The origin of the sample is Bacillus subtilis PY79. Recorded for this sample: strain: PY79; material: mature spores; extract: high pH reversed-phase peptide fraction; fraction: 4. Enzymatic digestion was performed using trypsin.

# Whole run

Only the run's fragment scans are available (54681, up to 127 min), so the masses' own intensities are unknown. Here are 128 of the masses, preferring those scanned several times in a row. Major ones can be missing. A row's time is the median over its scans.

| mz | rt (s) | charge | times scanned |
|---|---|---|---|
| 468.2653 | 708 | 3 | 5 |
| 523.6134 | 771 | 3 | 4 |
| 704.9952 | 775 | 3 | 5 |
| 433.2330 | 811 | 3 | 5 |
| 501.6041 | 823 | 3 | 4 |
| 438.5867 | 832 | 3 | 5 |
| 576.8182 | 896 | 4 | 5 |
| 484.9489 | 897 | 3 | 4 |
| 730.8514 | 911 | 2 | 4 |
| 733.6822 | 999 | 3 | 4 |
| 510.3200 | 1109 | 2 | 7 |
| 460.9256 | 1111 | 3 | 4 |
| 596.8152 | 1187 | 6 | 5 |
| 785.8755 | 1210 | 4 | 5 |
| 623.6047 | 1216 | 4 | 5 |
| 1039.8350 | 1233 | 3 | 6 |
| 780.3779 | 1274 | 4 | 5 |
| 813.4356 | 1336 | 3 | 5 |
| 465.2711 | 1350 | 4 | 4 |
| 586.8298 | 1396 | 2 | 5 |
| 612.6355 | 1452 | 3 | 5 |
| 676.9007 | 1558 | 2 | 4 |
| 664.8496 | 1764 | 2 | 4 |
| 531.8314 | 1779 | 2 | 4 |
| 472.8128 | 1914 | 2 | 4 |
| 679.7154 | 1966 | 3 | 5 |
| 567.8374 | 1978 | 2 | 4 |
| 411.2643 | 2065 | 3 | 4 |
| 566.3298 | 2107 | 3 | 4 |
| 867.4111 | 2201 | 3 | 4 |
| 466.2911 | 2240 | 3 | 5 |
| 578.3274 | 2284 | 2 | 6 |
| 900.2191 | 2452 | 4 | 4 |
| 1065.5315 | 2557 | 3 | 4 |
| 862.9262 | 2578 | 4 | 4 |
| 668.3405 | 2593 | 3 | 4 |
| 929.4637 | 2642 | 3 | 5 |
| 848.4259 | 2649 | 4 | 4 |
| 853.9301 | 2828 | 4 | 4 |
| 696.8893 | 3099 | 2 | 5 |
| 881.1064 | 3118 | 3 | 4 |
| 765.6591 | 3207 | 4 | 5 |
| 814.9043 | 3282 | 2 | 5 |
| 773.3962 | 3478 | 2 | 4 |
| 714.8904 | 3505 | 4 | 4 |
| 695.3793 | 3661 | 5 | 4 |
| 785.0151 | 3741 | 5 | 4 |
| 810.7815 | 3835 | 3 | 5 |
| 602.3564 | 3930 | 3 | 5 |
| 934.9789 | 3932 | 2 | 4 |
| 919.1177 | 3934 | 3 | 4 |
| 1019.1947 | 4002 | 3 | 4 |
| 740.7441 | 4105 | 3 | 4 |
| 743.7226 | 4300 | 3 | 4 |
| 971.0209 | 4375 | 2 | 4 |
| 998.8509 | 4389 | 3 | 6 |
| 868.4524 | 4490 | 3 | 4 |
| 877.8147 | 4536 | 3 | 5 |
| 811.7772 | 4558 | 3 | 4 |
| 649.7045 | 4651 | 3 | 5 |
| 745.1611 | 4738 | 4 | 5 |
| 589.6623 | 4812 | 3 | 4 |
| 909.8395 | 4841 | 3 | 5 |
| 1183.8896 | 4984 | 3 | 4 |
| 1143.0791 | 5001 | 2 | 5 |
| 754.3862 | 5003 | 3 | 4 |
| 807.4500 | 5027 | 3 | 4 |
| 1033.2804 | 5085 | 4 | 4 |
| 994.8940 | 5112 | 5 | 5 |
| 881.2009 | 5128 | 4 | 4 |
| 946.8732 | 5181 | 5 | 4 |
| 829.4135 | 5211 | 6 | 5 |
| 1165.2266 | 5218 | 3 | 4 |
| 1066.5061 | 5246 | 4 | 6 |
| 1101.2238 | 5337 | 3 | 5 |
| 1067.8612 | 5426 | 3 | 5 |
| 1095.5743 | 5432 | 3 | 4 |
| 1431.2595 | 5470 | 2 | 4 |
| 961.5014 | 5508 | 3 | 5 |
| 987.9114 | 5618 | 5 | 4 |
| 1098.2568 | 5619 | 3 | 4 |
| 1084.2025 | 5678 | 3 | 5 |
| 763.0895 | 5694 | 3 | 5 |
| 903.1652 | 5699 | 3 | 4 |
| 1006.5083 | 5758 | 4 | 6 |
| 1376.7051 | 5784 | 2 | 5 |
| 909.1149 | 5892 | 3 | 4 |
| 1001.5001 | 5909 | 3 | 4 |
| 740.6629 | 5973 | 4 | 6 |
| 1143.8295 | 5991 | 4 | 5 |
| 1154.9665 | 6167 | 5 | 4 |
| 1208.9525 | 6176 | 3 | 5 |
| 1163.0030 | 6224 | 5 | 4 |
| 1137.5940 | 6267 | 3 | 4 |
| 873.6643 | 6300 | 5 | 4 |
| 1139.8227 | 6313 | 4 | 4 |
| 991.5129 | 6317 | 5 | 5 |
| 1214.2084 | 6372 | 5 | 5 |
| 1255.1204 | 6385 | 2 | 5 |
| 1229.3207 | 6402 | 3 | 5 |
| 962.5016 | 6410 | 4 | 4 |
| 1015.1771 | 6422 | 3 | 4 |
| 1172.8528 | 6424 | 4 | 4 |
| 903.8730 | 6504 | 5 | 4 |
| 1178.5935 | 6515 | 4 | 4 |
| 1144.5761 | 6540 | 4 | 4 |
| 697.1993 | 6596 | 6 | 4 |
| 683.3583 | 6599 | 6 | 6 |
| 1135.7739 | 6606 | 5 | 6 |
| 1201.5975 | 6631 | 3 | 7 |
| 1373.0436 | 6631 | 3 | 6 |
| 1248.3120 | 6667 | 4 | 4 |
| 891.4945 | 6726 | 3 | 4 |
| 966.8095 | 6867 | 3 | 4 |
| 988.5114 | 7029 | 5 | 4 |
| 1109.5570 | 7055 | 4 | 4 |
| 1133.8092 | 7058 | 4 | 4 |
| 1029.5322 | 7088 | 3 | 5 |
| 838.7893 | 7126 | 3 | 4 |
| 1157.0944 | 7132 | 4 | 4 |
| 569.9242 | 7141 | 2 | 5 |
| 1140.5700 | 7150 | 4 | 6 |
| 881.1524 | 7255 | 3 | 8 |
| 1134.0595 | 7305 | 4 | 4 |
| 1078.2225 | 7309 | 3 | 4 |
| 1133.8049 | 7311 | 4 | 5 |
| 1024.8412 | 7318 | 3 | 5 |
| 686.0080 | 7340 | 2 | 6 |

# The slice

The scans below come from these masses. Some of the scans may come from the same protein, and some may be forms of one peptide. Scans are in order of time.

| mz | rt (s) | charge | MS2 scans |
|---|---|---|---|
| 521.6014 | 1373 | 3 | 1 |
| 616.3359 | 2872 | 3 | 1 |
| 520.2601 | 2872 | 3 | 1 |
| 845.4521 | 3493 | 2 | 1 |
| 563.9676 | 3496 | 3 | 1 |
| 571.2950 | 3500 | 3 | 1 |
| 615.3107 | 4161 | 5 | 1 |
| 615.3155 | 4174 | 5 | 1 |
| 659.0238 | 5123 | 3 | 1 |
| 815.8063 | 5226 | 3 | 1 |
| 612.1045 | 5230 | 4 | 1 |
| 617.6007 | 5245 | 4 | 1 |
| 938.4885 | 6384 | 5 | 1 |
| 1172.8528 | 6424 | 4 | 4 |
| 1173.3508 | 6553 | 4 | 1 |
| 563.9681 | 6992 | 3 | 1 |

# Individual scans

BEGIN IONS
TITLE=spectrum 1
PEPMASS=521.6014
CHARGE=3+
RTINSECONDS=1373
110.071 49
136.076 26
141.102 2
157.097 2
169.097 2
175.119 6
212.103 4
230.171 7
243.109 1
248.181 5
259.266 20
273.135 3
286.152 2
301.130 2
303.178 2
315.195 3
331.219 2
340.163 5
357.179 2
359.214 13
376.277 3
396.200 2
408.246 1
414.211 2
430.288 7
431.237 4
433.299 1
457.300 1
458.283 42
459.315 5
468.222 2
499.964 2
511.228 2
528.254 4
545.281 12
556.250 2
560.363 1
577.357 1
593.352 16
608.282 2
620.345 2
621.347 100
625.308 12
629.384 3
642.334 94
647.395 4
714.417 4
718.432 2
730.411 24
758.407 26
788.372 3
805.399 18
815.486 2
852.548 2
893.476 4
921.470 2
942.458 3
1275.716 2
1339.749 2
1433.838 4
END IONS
Match: (tmt)-EVYHYPNQQR
Match probability: 99%
Source protein: Laccase (cotA, P07788)
Marked peaks: 110.071 [Imm-H], 136.076 [Imm-Y], 175.119 [y(1)], 212.103 [PN internal], 230.171 [intact tag], 243.109 [NQ internal], 273.135 [YH-CO internal], 286.152 [y(2)-NH3], 301.130 [YH internal], 303.178 [y(2)], 331.219 [a(1)], 340.163 [PNQ internal], 359.214 [b(1)], 414.211 [y(3)-NH3], 430.288 [a(2)], 431.237 [y(3)], 458.283 [b(2)], 468.222 [PNQQ internal], 528.254 [y(4)-NH3], 545.281 [y(4)], 593.352 [a(3)], 621.347 [b(3)], 625.308 [y(5)-NH3], 642.334 [y(5)], 730.411 [a(4)], 758.407 [b(4)], 788.372 [y(6)-NH3], 805.399 [y(6)], 893.476 [a(5)], 921.470 [b(5)], 942.458 [y(7)]

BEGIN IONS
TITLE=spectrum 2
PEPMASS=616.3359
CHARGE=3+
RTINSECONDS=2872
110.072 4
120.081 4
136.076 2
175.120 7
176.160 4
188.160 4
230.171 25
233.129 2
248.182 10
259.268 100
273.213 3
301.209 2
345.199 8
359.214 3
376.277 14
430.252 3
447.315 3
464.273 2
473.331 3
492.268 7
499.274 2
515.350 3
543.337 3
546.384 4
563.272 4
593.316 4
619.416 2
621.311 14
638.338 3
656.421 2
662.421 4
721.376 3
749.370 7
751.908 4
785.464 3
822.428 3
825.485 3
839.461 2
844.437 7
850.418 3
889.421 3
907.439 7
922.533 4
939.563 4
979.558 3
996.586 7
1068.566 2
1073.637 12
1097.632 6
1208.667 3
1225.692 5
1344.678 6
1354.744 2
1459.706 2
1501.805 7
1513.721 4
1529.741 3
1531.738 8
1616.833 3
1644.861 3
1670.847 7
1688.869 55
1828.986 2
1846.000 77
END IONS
Match: (tmt)-DFEQTGPYFK(tmt)R as its M+1 isotope
Match probability: 99%
Source protein: Laccase (cotA, P07788)
Marked peaks: 120.081 [Imm-F], 136.076 [Imm-Y], 175.120 [y(1)], 230.171 [intact tag], 345.199 [b(1)], 464.273 [a(2)], 492.268 [b(2)], 515.350 [y(2)-NH3], 593.316 [a(3)], 621.311 [b(3)], 662.421 [y(3)-NH3], 721.376 [a(4)], 749.370 [b(4)], 822.428 [a(5)], 825.485 [y(4)-NH3], 850.418 [b(5)], 889.421 [b(6)-H2O], 907.439 [b(6)], 922.533 [y(5)-NH3], 939.563 [y(5)], 979.558 [y(6)-NH3], 996.586 [y(6)], 1097.632 [y(7)], 1208.667 [y(8)-NH3], 1225.692 [y(8)], 1354.744 [y(9)], 1501.805 [y(10)], 1846.000 [prec]

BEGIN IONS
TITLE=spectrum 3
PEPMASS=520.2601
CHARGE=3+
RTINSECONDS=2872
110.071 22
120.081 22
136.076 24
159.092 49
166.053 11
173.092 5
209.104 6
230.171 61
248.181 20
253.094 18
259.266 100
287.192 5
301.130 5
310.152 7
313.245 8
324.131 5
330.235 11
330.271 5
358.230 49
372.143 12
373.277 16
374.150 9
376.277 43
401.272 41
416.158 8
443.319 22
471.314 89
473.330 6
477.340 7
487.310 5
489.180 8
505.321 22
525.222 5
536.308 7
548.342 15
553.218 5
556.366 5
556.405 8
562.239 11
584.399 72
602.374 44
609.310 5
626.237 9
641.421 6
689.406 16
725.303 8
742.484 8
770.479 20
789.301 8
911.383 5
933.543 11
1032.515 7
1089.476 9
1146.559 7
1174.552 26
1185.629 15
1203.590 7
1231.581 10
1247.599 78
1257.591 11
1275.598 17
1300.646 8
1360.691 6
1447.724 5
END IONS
Match: (tmt)-GAILWYHDHAM(ox)
Match probability: 99%
Source protein: Laccase (cotA, P07788)
Marked peaks: 110.071 [Imm-H], 136.076 [Imm-Y], 159.092 [Imm-W], 166.053 [y(1)], 173.092 [y(2)-CH4SO], 230.171 [intact tag], 287.192 [b(1)], 310.152 [y(3)-CH4SO], 324.131 [DHA internal], 330.235 [a(2)], 358.230 [b(2)], 374.150 [y(3)], 416.158 [YHD internal], 443.319 [a(3)], 471.314 [b(3)], 489.180 [y(4)], 553.218 [YHDH internal], 556.405 [a(4)], 562.239 [y(5)-CH4SO], 584.399 [b(4)], 626.237 [y(5)], 725.303 [y(6)-CH4SO], 742.484 [a(5)], 770.479 [b(5)], 789.301 [y(6)], 911.383 [y(7)-CH4SO], 933.543 [b(6)], 1185.629 [b(8)]

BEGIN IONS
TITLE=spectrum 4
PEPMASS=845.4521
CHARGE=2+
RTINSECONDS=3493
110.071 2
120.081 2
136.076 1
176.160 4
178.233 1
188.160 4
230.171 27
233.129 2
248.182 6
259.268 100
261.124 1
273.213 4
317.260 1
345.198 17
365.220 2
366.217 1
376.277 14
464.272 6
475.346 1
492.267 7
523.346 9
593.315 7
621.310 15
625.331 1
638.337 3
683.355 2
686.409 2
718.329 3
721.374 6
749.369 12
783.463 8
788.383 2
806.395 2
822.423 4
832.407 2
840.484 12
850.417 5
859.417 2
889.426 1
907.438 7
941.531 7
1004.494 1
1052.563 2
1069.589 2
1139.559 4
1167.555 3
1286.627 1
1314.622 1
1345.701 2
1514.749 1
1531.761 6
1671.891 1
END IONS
Match: (tmt)-DFEQTGPYFK(tmt)
Match probability: 99%
Source protein: Laccase (cotA, P07788)
Marked peaks: 120.081 [Imm-F], 136.076 [Imm-Y], 230.171 [intact tag], 233.129 [PY-CO internal], 261.124 [PY internal], 345.198 [b(1)], 376.277 [y(1)], 464.272 [a(2)], 492.267 [b(2)], 523.346 [y(2)], 593.315 [a(3)], 621.310 [b(3)], 686.409 [y(3)], 721.374 [a(4)], 749.369 [b(4)], 783.463 [y(4)], 822.423 [a(5)], 832.407 [b(5)-H2O], 840.484 [y(5)], 850.417 [b(5)], 889.426 [b(6)-H2O], 907.438 [b(6)], 941.531 [y(6)], 1004.494 [b(7)], 1052.563 [y(7)-NH3], 1069.589 [y(7)], 1139.559 [a(8)], 1167.555 [b(8)], 1286.627 [a(9)], 1314.622 [b(9)], 1345.701 [y(9)]

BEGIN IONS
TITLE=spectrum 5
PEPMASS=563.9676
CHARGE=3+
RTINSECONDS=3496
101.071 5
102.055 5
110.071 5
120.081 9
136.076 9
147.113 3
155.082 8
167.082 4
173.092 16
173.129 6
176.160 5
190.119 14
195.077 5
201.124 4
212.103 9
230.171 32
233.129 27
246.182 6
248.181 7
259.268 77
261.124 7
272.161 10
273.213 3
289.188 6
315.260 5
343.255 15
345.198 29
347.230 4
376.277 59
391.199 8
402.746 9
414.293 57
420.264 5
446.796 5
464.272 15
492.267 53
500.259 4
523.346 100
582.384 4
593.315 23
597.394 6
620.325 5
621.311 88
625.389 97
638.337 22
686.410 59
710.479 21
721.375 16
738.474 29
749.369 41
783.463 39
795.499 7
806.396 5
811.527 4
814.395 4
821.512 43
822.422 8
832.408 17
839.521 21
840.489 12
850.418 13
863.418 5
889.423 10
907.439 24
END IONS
The same neutral mass as scan 4, at another charge and at about the same time. Shared peaks include scan 4's b(4), b(5), b(6), y(1), y(2), y(3), y(4) and y(5).
Match: (tmt)-DFEQTGPYFK(tmt)
Match probability: 99%
Source protein: Laccase (cotA, P07788)
Marked peaks: 101.071 [Imm-Q], 102.055 [Imm-E], 120.081 [Imm-F], 136.076 [Imm-Y], 155.082 [GP internal], 230.171 [intact tag], 233.129 [PY-CO internal], 261.124 [PY internal], 345.198 [b(1)], 376.277 [y(1)], 464.272 [a(2)], 492.267 [b(2)], 523.346 [y(2)], 593.315 [a(3)], 621.311 [b(3)], 686.410 [y(3)], 721.375 [a(4)], 749.369 [b(4)], 783.463 [y(4)], 822.422 [a(5)], 832.408 [b(5)-H2O], 840.489 [y(5)], 850.418 [b(5)], 889.423 [b(6)-H2O], 907.439 [b(6)]

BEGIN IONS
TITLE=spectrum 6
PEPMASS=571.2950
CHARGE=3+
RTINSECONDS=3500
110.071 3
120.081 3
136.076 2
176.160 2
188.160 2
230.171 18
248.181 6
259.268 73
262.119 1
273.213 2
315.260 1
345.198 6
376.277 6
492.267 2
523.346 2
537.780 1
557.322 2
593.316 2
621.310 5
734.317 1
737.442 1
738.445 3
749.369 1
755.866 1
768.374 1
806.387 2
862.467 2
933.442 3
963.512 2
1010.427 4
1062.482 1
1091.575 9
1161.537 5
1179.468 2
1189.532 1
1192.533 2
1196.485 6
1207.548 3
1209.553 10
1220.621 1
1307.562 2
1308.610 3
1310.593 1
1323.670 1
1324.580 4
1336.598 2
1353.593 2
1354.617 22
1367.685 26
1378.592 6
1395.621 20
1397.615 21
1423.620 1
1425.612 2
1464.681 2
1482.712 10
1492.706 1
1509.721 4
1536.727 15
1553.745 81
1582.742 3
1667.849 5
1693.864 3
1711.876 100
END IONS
Match: no reliable match

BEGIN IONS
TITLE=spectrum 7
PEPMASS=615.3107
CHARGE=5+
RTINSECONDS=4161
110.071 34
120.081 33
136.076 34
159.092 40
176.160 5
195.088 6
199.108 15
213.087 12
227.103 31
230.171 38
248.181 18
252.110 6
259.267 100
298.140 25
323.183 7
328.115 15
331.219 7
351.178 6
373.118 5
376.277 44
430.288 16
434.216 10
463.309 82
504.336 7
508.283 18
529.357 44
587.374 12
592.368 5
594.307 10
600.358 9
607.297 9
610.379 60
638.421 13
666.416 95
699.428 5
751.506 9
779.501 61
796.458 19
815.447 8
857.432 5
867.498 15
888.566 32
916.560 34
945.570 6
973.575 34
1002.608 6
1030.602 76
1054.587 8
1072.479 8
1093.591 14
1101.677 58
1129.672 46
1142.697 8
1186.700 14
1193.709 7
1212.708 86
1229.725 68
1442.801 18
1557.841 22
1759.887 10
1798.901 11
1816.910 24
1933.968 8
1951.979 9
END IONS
Match: (tmt)-TVVHLHGGVTPDDSDGYPEAWFSK(tmt)
Match probability: 90%
Source protein: Laccase (cotA, P07788)
Marked peaks: 110.071 [Imm-H], 120.081 [Imm-F], 136.076 [Imm-Y], 159.092 [Imm-W], 195.088 [HG internal], 199.108 [TP internal], 213.087 [PD internal], 227.103 [PE internal], 230.171 [intact tag], 252.110 [HGG internal], 298.140 [PEA internal], 328.115 [PDD internal], 331.219 [b(1)], 351.178 [HGGV internal], 376.277 [y(1)], 430.288 [b(2)], 463.309 [y(2)], 529.357 [b(3)], 592.368 [y(3)-H2O], 610.379 [y(3)], 638.421 [a(4)], 666.416 [b(4)], 751.506 [a(5)], 779.501 [b(5)], 796.458 [y(4)], 867.498 [y(5)], 888.566 [a(6)], 916.560 [b(6)], 973.575 [b(7)], 1002.608 [a(8)], 1030.602 [b(8)], 1093.591 [y(7)], 1101.677 [a(9)], 1129.672 [b(9)], 1212.708 [b(10)-H2O], 1442.801 [b(12)], 1557.841 [b(13)], 1759.887 [b(15)], 1798.901 [b(16)-H2O], 1816.910 [b(16)]

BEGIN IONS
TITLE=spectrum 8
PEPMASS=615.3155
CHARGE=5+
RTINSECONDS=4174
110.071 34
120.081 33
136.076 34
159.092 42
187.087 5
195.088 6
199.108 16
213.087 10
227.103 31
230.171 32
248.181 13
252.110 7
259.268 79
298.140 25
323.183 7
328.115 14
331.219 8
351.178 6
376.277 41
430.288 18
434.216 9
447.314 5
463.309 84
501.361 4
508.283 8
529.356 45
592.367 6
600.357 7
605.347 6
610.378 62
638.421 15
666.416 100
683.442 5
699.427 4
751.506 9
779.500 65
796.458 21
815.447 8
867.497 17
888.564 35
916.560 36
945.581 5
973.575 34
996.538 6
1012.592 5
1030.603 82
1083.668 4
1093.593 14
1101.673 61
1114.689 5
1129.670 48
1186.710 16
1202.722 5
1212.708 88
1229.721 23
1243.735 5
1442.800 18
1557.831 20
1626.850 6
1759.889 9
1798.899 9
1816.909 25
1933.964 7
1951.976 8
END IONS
The same precursor as scan 7 and at about the same time. Shared peaks include that scan's b(15), b(16), y(1), y(2), y(3), y(4), y(5) and y(7).
Match: (tmt)-TVVHLHGGVTPDDSDGYPEAWFSK(tmt)
Match probability: 99%
Source protein: Laccase (cotA, P07788)
Marked peaks: 110.071 [Imm-H], 120.081 [Imm-F], 136.076 [Imm-Y], 159.092 [Imm-W], 195.088 [HG internal], 199.108 [TP internal], 213.087 [PD internal], 227.103 [PE internal], 230.171 [intact tag], 252.110 [HGG internal], 298.140 [PEA internal], 328.115 [PDD internal], 331.219 [b(1)], 351.178 [HGGV internal], 376.277 [y(1)], 430.288 [b(2)], 463.309 [y(2)], 501.361 [a(3)], 529.356 [b(3)], 592.367 [y(3)-H2O], 610.378 [y(3)], 638.421 [a(4)], 666.416 [b(4)], 751.506 [a(5)], 779.500 [b(5)], 796.458 [y(4)], 867.497 [y(5)], 888.564 [a(6)], 916.560 [b(6)], 945.581 [a(7)], 973.575 [b(7)], 996.538 [y(6)], 1012.592 [b(8)-H2O], 1030.603 [b(8)], 1093.593 [y(7)], 1101.673 [a(9)], 1129.670 [b(9)], 1212.708 [b(10)-H2O], 1442.800 [b(12)], 1557.831 [b(13)], 1626.850 [b(14)-H2O], 1759.889 [b(15)], 1798.899 [b(16)-H2O], 1816.909 [b(16)]

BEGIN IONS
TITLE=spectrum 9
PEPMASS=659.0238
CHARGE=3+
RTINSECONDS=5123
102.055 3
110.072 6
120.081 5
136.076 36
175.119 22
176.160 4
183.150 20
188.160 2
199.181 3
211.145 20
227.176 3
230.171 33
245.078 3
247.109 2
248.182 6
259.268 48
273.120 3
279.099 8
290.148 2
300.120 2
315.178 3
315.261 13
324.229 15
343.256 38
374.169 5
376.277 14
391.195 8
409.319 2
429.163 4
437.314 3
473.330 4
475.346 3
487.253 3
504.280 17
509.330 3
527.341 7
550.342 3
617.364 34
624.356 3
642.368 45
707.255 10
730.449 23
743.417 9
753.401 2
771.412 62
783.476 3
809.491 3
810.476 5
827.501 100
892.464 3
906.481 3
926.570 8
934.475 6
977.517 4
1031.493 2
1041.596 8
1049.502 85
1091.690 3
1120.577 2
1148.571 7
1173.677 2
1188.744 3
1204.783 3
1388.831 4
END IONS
Match: (tmt)-LPSDEYDVPLLITDR
Match probability: 99%
Source protein: Laccase (cotA, P07788)
Marked peaks: 102.055 [Imm-E], 136.076 [Imm-Y], 175.119 [y(1)], 183.150 [PL-CO internal], 199.181 [LL-CO internal], 211.145 [PL internal], 227.176 [LL internal], 230.171 [intact tag], 245.078 [DE internal], 273.120 [y(2)-NH3], 279.099 [YD internal], 290.148 [y(2)], 300.120 [PSD internal], 315.261 [a(1)], 324.229 [PLL internal], 343.256 [b(1)], 374.169 [y(3)-NH3], 391.195 [y(3)], 429.163 [PSDE internal], 437.314 [PLLI internal], 487.253 [y(4)-NH3], 504.280 [y(4)], 509.330 [b(3)-H2O], 527.341 [b(3)], 617.364 [y(5)], 624.356 [b(4)-H2O], 642.368 [b(4)], 707.255 [PSDEYD internal], 730.449 [y(6)], 743.417 [a(5)], 753.401 [b(5)-H2O], 771.412 [b(5)], 809.491 [y(7)-H2O], 810.476 [y(7)-NH3], 827.501 [y(7)], 906.481 [a(6)], 926.570 [y(8)], 934.475 [b(6)], 1031.493 [b(7)-H2O], 1041.596 [y(9)], 1049.502 [b(7)], 1120.577 [a(8)], 1148.571 [b(8)]

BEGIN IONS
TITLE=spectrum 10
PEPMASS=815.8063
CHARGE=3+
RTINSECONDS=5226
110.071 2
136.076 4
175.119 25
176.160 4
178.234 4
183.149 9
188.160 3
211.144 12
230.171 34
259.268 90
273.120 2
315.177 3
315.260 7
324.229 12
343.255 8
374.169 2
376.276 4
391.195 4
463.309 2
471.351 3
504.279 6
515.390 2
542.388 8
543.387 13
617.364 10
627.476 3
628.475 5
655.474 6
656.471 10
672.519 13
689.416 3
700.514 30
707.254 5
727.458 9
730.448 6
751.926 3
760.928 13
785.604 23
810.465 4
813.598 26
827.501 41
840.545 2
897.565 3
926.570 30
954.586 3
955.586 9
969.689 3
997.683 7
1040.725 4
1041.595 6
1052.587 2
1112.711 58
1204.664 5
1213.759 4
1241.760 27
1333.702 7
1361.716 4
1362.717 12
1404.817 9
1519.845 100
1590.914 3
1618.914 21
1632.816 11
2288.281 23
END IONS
Against scan 9, this peptide measures about 470.35 Da heavier. The peaks in common include scan 9's y(1), y(3), y(4), y(5), y(6), y(7), y(8) and y(9). Moved by the same mass: that scan's b(3) to 997.683 (b(5) here), b(4) to 1112.711 (b(6) here), b(5) to 1241.760 (b(7) here), b(6) to 1404.817 (b(8) here), b(7) to 1519.845 (b(9) here).
Match: (tmt)-LK(tmt)LPSDEYDVPLLITDR
Match probability: 99%
Source protein: Laccase (cotA, P07788)
Marked peaks: 136.076 [Imm-Y], 175.119 [y(1)], 183.149 [LP-CO internal], 211.144 [LP internal], 230.171 [intact tag], 273.120 [y(2)-NH3], 315.260 [a(1)], 324.229 [PLL internal], 343.255 [b(1)], 374.169 [y(3)-NH3], 391.195 [y(3)], 471.351 [K(tmt)L internal], 504.279 [y(4)], 617.364 [y(5)], 672.519 [a(2)], 700.514 [b(2)], 707.254 [PSDEYD internal], 730.448 [y(6)], 785.604 [a(3)], 813.598 [b(3)], 827.501 [y(7)], 926.570 [y(8)], 969.689 [a(5)], 997.683 [b(5)], 1041.595 [y(9)], 1112.711 [b(6)], 1204.664 [y(10)], 1213.759 [a(7)], 1241.760 [b(7)], 1333.702 [y(11)], 1404.817 [b(8)], 1519.845 [b(9)], 1590.914 [a(10)], 1618.914 [b(10)], 1632.816 [y(14)]

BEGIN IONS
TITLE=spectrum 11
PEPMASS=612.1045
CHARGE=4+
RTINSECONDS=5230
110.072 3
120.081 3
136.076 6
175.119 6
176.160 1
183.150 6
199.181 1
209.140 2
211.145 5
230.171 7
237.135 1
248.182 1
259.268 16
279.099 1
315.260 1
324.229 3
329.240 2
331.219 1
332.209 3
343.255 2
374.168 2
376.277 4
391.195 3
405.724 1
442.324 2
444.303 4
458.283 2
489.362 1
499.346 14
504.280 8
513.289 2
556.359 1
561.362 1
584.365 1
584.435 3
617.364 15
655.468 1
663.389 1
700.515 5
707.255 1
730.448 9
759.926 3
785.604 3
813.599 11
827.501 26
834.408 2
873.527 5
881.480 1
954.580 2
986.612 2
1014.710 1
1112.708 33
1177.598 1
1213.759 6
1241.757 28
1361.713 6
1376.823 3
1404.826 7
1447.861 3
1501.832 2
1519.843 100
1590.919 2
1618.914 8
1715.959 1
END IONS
The same neutral mass as scan 10, in a different charge state and at about the same time. The peaks in common include that scan's b(9), b(10), y(1), y(3), y(4), y(5), y(6) and y(7).
Match: (tmt)-LK(tmt)LPSDEYDVPLLITDR
Match probability: 99%
Source protein: Laccase (cotA, P07788)
Marked peaks: 136.076 [Imm-Y], 175.119 [y(1)], 183.150 [LP-CO internal], 211.145 [LP internal], 230.171 [intact tag], 279.099 [YD internal], 315.260 [a(1)], 324.229 [PLL internal], 343.255 [b(1)], 374.168 [y(3)-NH3], 391.195 [y(3)], 499.346 [b(5)++], 504.280 [y(4)], 617.364 [y(5)], 700.515 [b(2)], 707.255 [PSDEYD internal], 730.448 [y(6)], 785.604 [a(3)], 813.599 [b(3)], 827.501 [y(7)], 1112.708 [b(6)], 1213.759 [a(7)], 1241.757 [b(7)], 1376.823 [a(8)], 1404.826 [b(8)], 1501.832 [b(9)-H2O], 1519.843 [b(9)], 1590.919 [a(10)], 1618.914 [b(10)], 1715.959 [b(11)]

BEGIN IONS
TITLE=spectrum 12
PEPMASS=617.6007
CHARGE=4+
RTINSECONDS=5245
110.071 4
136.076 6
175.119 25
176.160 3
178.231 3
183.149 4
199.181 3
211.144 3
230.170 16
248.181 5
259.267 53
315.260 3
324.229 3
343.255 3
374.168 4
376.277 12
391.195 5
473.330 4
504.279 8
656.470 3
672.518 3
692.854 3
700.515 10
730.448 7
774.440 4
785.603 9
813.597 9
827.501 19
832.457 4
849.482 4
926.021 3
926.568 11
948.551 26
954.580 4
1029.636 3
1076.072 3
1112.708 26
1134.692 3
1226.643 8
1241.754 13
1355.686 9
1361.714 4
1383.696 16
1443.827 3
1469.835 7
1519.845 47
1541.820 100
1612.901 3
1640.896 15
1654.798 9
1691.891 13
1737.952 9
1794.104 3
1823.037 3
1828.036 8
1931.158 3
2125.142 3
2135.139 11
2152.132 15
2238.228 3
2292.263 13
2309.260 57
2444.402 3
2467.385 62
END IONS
Match: no confident match

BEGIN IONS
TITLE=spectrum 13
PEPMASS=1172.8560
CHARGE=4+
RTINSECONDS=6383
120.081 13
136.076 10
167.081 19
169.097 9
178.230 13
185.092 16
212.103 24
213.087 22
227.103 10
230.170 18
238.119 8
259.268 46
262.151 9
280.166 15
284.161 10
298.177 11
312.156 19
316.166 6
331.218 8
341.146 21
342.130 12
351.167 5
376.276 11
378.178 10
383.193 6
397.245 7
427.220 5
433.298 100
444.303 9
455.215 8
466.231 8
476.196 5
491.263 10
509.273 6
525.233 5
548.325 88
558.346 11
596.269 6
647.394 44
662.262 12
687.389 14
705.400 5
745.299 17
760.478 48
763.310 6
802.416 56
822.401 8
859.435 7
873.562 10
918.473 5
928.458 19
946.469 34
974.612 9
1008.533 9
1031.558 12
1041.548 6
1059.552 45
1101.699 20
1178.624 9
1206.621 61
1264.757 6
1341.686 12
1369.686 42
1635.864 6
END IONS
Match: (tmt)-TINEDGSLFYPSAPENPSPSLPNPSIVPAFC(cam)GETILVN(deam)GK(tmt)
Match probability: 90%
Source protein: Laccase (cotA, P07788)
Marked peaks: 120.081 [Imm-F], 136.076 [Imm-Y], 167.081 [PS-H2O internal], 169.097 [AP internal], 185.092 [PS internal], 212.103 [NP internal], 227.103 [PE internal], 230.170 [intact tag], 280.166 [PSL-H2O internal], 298.177 [PSL internal], 316.166 [PAF internal], 331.218 [b(1)], 341.146 [PEN internal], 376.276 [y(1)], 397.245 [PSIV internal], 433.298 [y(2)], 444.303 [b(2)], 476.196 [PAFC(cam) internal], 509.273 [PSLPN internal], 525.233 [PENPS internal], 548.325 [y(3)], 558.346 [b(3)], 596.269 [PSAPEN internal], 647.394 [y(4)], 662.262 [PAFC(cam)GE internal], 687.389 [b(4)], 760.478 [y(5)], 802.416 [b(5)], 859.435 [b(6)], 873.562 [y(6)], 918.473 [a(7)], 928.458 [b(7)-H2O], 946.469 [b(7)], 974.612 [y(7)], 1031.558 [a(8)], 1041.548 [b(8)-H2O], 1059.552 [b(8)], 1178.624 [a(9)], 1206.621 [b(9)], 1341.686 [a(10)], 1369.686 [b(10)], 1635.864 [y(13)]

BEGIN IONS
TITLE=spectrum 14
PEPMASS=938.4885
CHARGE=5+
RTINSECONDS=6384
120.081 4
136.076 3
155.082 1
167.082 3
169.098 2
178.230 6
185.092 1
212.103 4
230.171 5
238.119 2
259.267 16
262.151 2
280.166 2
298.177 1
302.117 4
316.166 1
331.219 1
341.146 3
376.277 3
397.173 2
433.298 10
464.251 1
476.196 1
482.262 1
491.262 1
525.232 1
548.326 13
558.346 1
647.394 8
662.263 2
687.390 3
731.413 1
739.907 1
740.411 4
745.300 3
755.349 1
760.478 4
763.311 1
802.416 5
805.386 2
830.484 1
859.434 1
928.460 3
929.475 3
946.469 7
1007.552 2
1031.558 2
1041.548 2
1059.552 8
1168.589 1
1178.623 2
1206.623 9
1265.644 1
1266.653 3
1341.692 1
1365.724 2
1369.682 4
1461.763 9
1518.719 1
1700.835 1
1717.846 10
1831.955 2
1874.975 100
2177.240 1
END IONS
The same neutral mass as scan 13, in a different charge state and at about the same time. The peaks in common include that scan's b(8), b(9), b(10), y(1), y(2), y(3), y(4) and y(5).
Match: (tmt)-TINEDGSLFYPSAPENPSPSLPNPSIVPAFC(cam)GETILVN(deam)GK(tmt)
Match probability: 90%
Source protein: Laccase (cotA, P07788)
Marked peaks: 120.081 [Imm-F], 136.076 [Imm-Y], 230.171 [intact tag], 280.166 [PSL-H2O internal], 298.177 [PSL internal], 316.166 [PAF internal], 331.219 [b(1)], 341.146 [PEN internal], 376.277 [y(1)], 433.298 [y(2)], 476.196 [PAFC(cam) internal], 482.262 [PSPSL internal], 525.232 [PENPS internal], 548.326 [y(3)], 558.346 [b(3)], 647.394 [y(4)], 662.263 [PAFC(cam)GE internal], 687.390 [b(4)], 760.478 [y(5)], 802.416 [b(5)], 859.434 [b(6)], 928.460 [b(7)-H2O], 946.469 [b(7)], 1007.552 [y(17)-H2O++], 1031.558 [a(8)], 1041.548 [b(8)-H2O], 1059.552 [b(8)], 1178.623 [a(9)], 1206.623 [b(9)], 1341.692 [a(10)], 1369.682 [b(10)]

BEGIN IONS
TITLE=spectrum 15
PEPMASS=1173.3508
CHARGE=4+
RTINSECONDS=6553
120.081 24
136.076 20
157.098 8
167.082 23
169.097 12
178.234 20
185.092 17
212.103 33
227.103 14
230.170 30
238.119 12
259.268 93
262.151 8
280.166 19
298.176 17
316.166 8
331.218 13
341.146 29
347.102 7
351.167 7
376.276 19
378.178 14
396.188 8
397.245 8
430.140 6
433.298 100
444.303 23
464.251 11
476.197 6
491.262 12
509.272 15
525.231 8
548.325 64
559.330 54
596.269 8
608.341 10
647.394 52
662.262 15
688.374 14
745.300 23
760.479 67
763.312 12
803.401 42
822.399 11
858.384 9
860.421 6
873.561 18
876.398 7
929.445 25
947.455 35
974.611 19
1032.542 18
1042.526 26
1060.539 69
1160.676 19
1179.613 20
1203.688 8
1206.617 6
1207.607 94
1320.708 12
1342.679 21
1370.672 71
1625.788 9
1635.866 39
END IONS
Match: (tmt)-TINEDGSLFYPSAPENPSPSLPNPSIVPAFC(cam)GETILVN(deam)GK(tmt) as its M+2 isotope
Match probability: 50%
Alternative assignments: (tmt)-TIN(deam)EDGSLFYPSAPENPSPSLPNPSIVPAFC(cam)GETILVNGK(tmt) as its M+2 isotope - 25%
Source protein: Laccase (cotA, P07788), if the peptide is right
Marked peaks under the best match: 120.081 [Imm-F], 136.076 [Imm-Y], 230.170 [intact tag], 280.166 [PSL-H2O internal], 298.176 [PSL internal], 316.166 [PAF internal], 331.218 [b(1)], 341.146 [PEN internal], 347.102 [C(cam)GE internal], 376.276 [y(1)], 396.188 [NPSP internal], 397.245 [PSIV internal], 433.298 [y(2)], 444.303 [b(2)], 476.197 [PAFC(cam) internal], 509.272 [PSLPN internal], 525.231 [PENPS internal], 548.325 [y(3)], 596.269 [PSAPEN internal], 608.341 [PNPSIV internal], 647.394 [y(4)], 662.262 [PAFC(cam)GE internal], 760.479 [y(5)], 873.561 [y(6)], 929.445 [b(7)-NH3], 974.611 [y(7)], 1042.526 [b(8)-NH3], 1160.676 [y(9)], 1206.617 [b(9)], 1320.708 [y(10)], 1635.866 [y(13)]

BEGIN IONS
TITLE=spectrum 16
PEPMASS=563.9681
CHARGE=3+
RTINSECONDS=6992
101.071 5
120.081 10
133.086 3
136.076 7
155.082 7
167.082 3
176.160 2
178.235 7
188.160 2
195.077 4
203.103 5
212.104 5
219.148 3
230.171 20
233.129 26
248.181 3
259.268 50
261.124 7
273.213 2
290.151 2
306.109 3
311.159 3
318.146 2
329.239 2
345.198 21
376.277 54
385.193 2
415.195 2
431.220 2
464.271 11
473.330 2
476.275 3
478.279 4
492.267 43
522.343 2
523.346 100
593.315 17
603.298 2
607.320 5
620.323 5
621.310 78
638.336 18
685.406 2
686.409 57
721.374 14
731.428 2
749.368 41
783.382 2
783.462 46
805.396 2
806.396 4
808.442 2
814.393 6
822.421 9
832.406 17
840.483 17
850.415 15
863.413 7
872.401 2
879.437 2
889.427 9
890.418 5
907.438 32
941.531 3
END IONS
Same precursor as scan 5, but 58 min later. Shared peaks include scan 5's b(4), b(5), b(6), y(1), y(2), y(3), y(4) and y(5).
Match: (tmt)-DFEQTGPYFK(tmt)
Match probability: 99%
Source protein: Laccase (cotA, P07788)
Marked peaks: 101.071 [Imm-Q], 120.081 [Imm-F], 136.076 [Imm-Y], 155.082 [GP internal], 230.171 [intact tag], 233.129 [PY-CO internal], 261.124 [PY internal], 318.146 [GPY internal], 345.198 [b(1)], 376.277 [y(1)], 464.271 [a(2)], 492.267 [b(2)], 523.346 [y(2)], 593.315 [a(3)], 603.298 [b(3)-H2O], 621.310 [b(3)], 686.409 [y(3)], 721.374 [a(4)], 749.368 [b(4)], 783.462 [y(4)], 822.421 [a(5)], 832.406 [b(5)-H2O], 840.483 [y(5)], 850.415 [b(5)], 879.437 [a(6)], 889.427 [b(6)-H2O], 890.418 [b(6)-NH3], 907.438 [b(6)], 941.531 [y(6)]

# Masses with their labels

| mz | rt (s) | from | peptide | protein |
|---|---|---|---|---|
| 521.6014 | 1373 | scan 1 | (tmt)-EVYHYPNQQR | cotA |
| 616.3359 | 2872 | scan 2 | (tmt)-DFEQTGPYFK(tmt)R as its M+1 isotope | cotA |
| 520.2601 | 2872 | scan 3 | (tmt)-GAILWYHDHAM(ox) | cotA |
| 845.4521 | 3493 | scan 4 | (tmt)-DFEQTGPYFK(tmt) | cotA |
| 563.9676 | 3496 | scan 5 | (tmt)-DFEQTGPYFK(tmt) | cotA |
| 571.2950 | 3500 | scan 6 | unassigned | - |
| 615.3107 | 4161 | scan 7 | (tmt)-TVVHLHGGVTPDDSDGYPEAWFSK(tmt) | cotA |
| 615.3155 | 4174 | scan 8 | (tmt)-TVVHLHGGVTPDDSDGYPEAWFSK(tmt) | cotA |
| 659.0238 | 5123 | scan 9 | (tmt)-LPSDEYDVPLLITDR | cotA |
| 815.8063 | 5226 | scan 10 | (tmt)-LK(tmt)LPSDEYDVPLLITDR | cotA |
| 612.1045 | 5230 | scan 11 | (tmt)-LK(tmt)LPSDEYDVPLLITDR | cotA |
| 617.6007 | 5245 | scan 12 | unassigned | - |
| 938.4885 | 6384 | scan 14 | (tmt)-TINEDGSLFYPSAPENPSPSLPNPSIVPAFC(cam)GETILVN(deam)GK(tmt) | cotA |
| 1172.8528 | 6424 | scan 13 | (tmt)-TINEDGSLFYPSAPENPSPSLPNPSIVPAFC(cam)GETILVN(deam)GK(tmt) | cotA |
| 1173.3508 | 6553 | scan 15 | (tmt)-TINEDGSLFYPSAPENPSPSLPNPSIVPAFC(cam)GETILVN(deam)GK(tmt) as its M+2 isotope (uncertain) | cotA, if the peptide is right |
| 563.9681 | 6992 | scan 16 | (tmt)-DFEQTGPYFK(tmt) | cotA |

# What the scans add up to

- Scans 1, 2, 3, 4, 5, 7, 8, 9, 10, 11, 13, 14 and 16: 8 peptides of Laccase (cotA, P07788). These scans cover residues 102-157 and 182-238 of its 513 residues. Scan 15 may belong here too.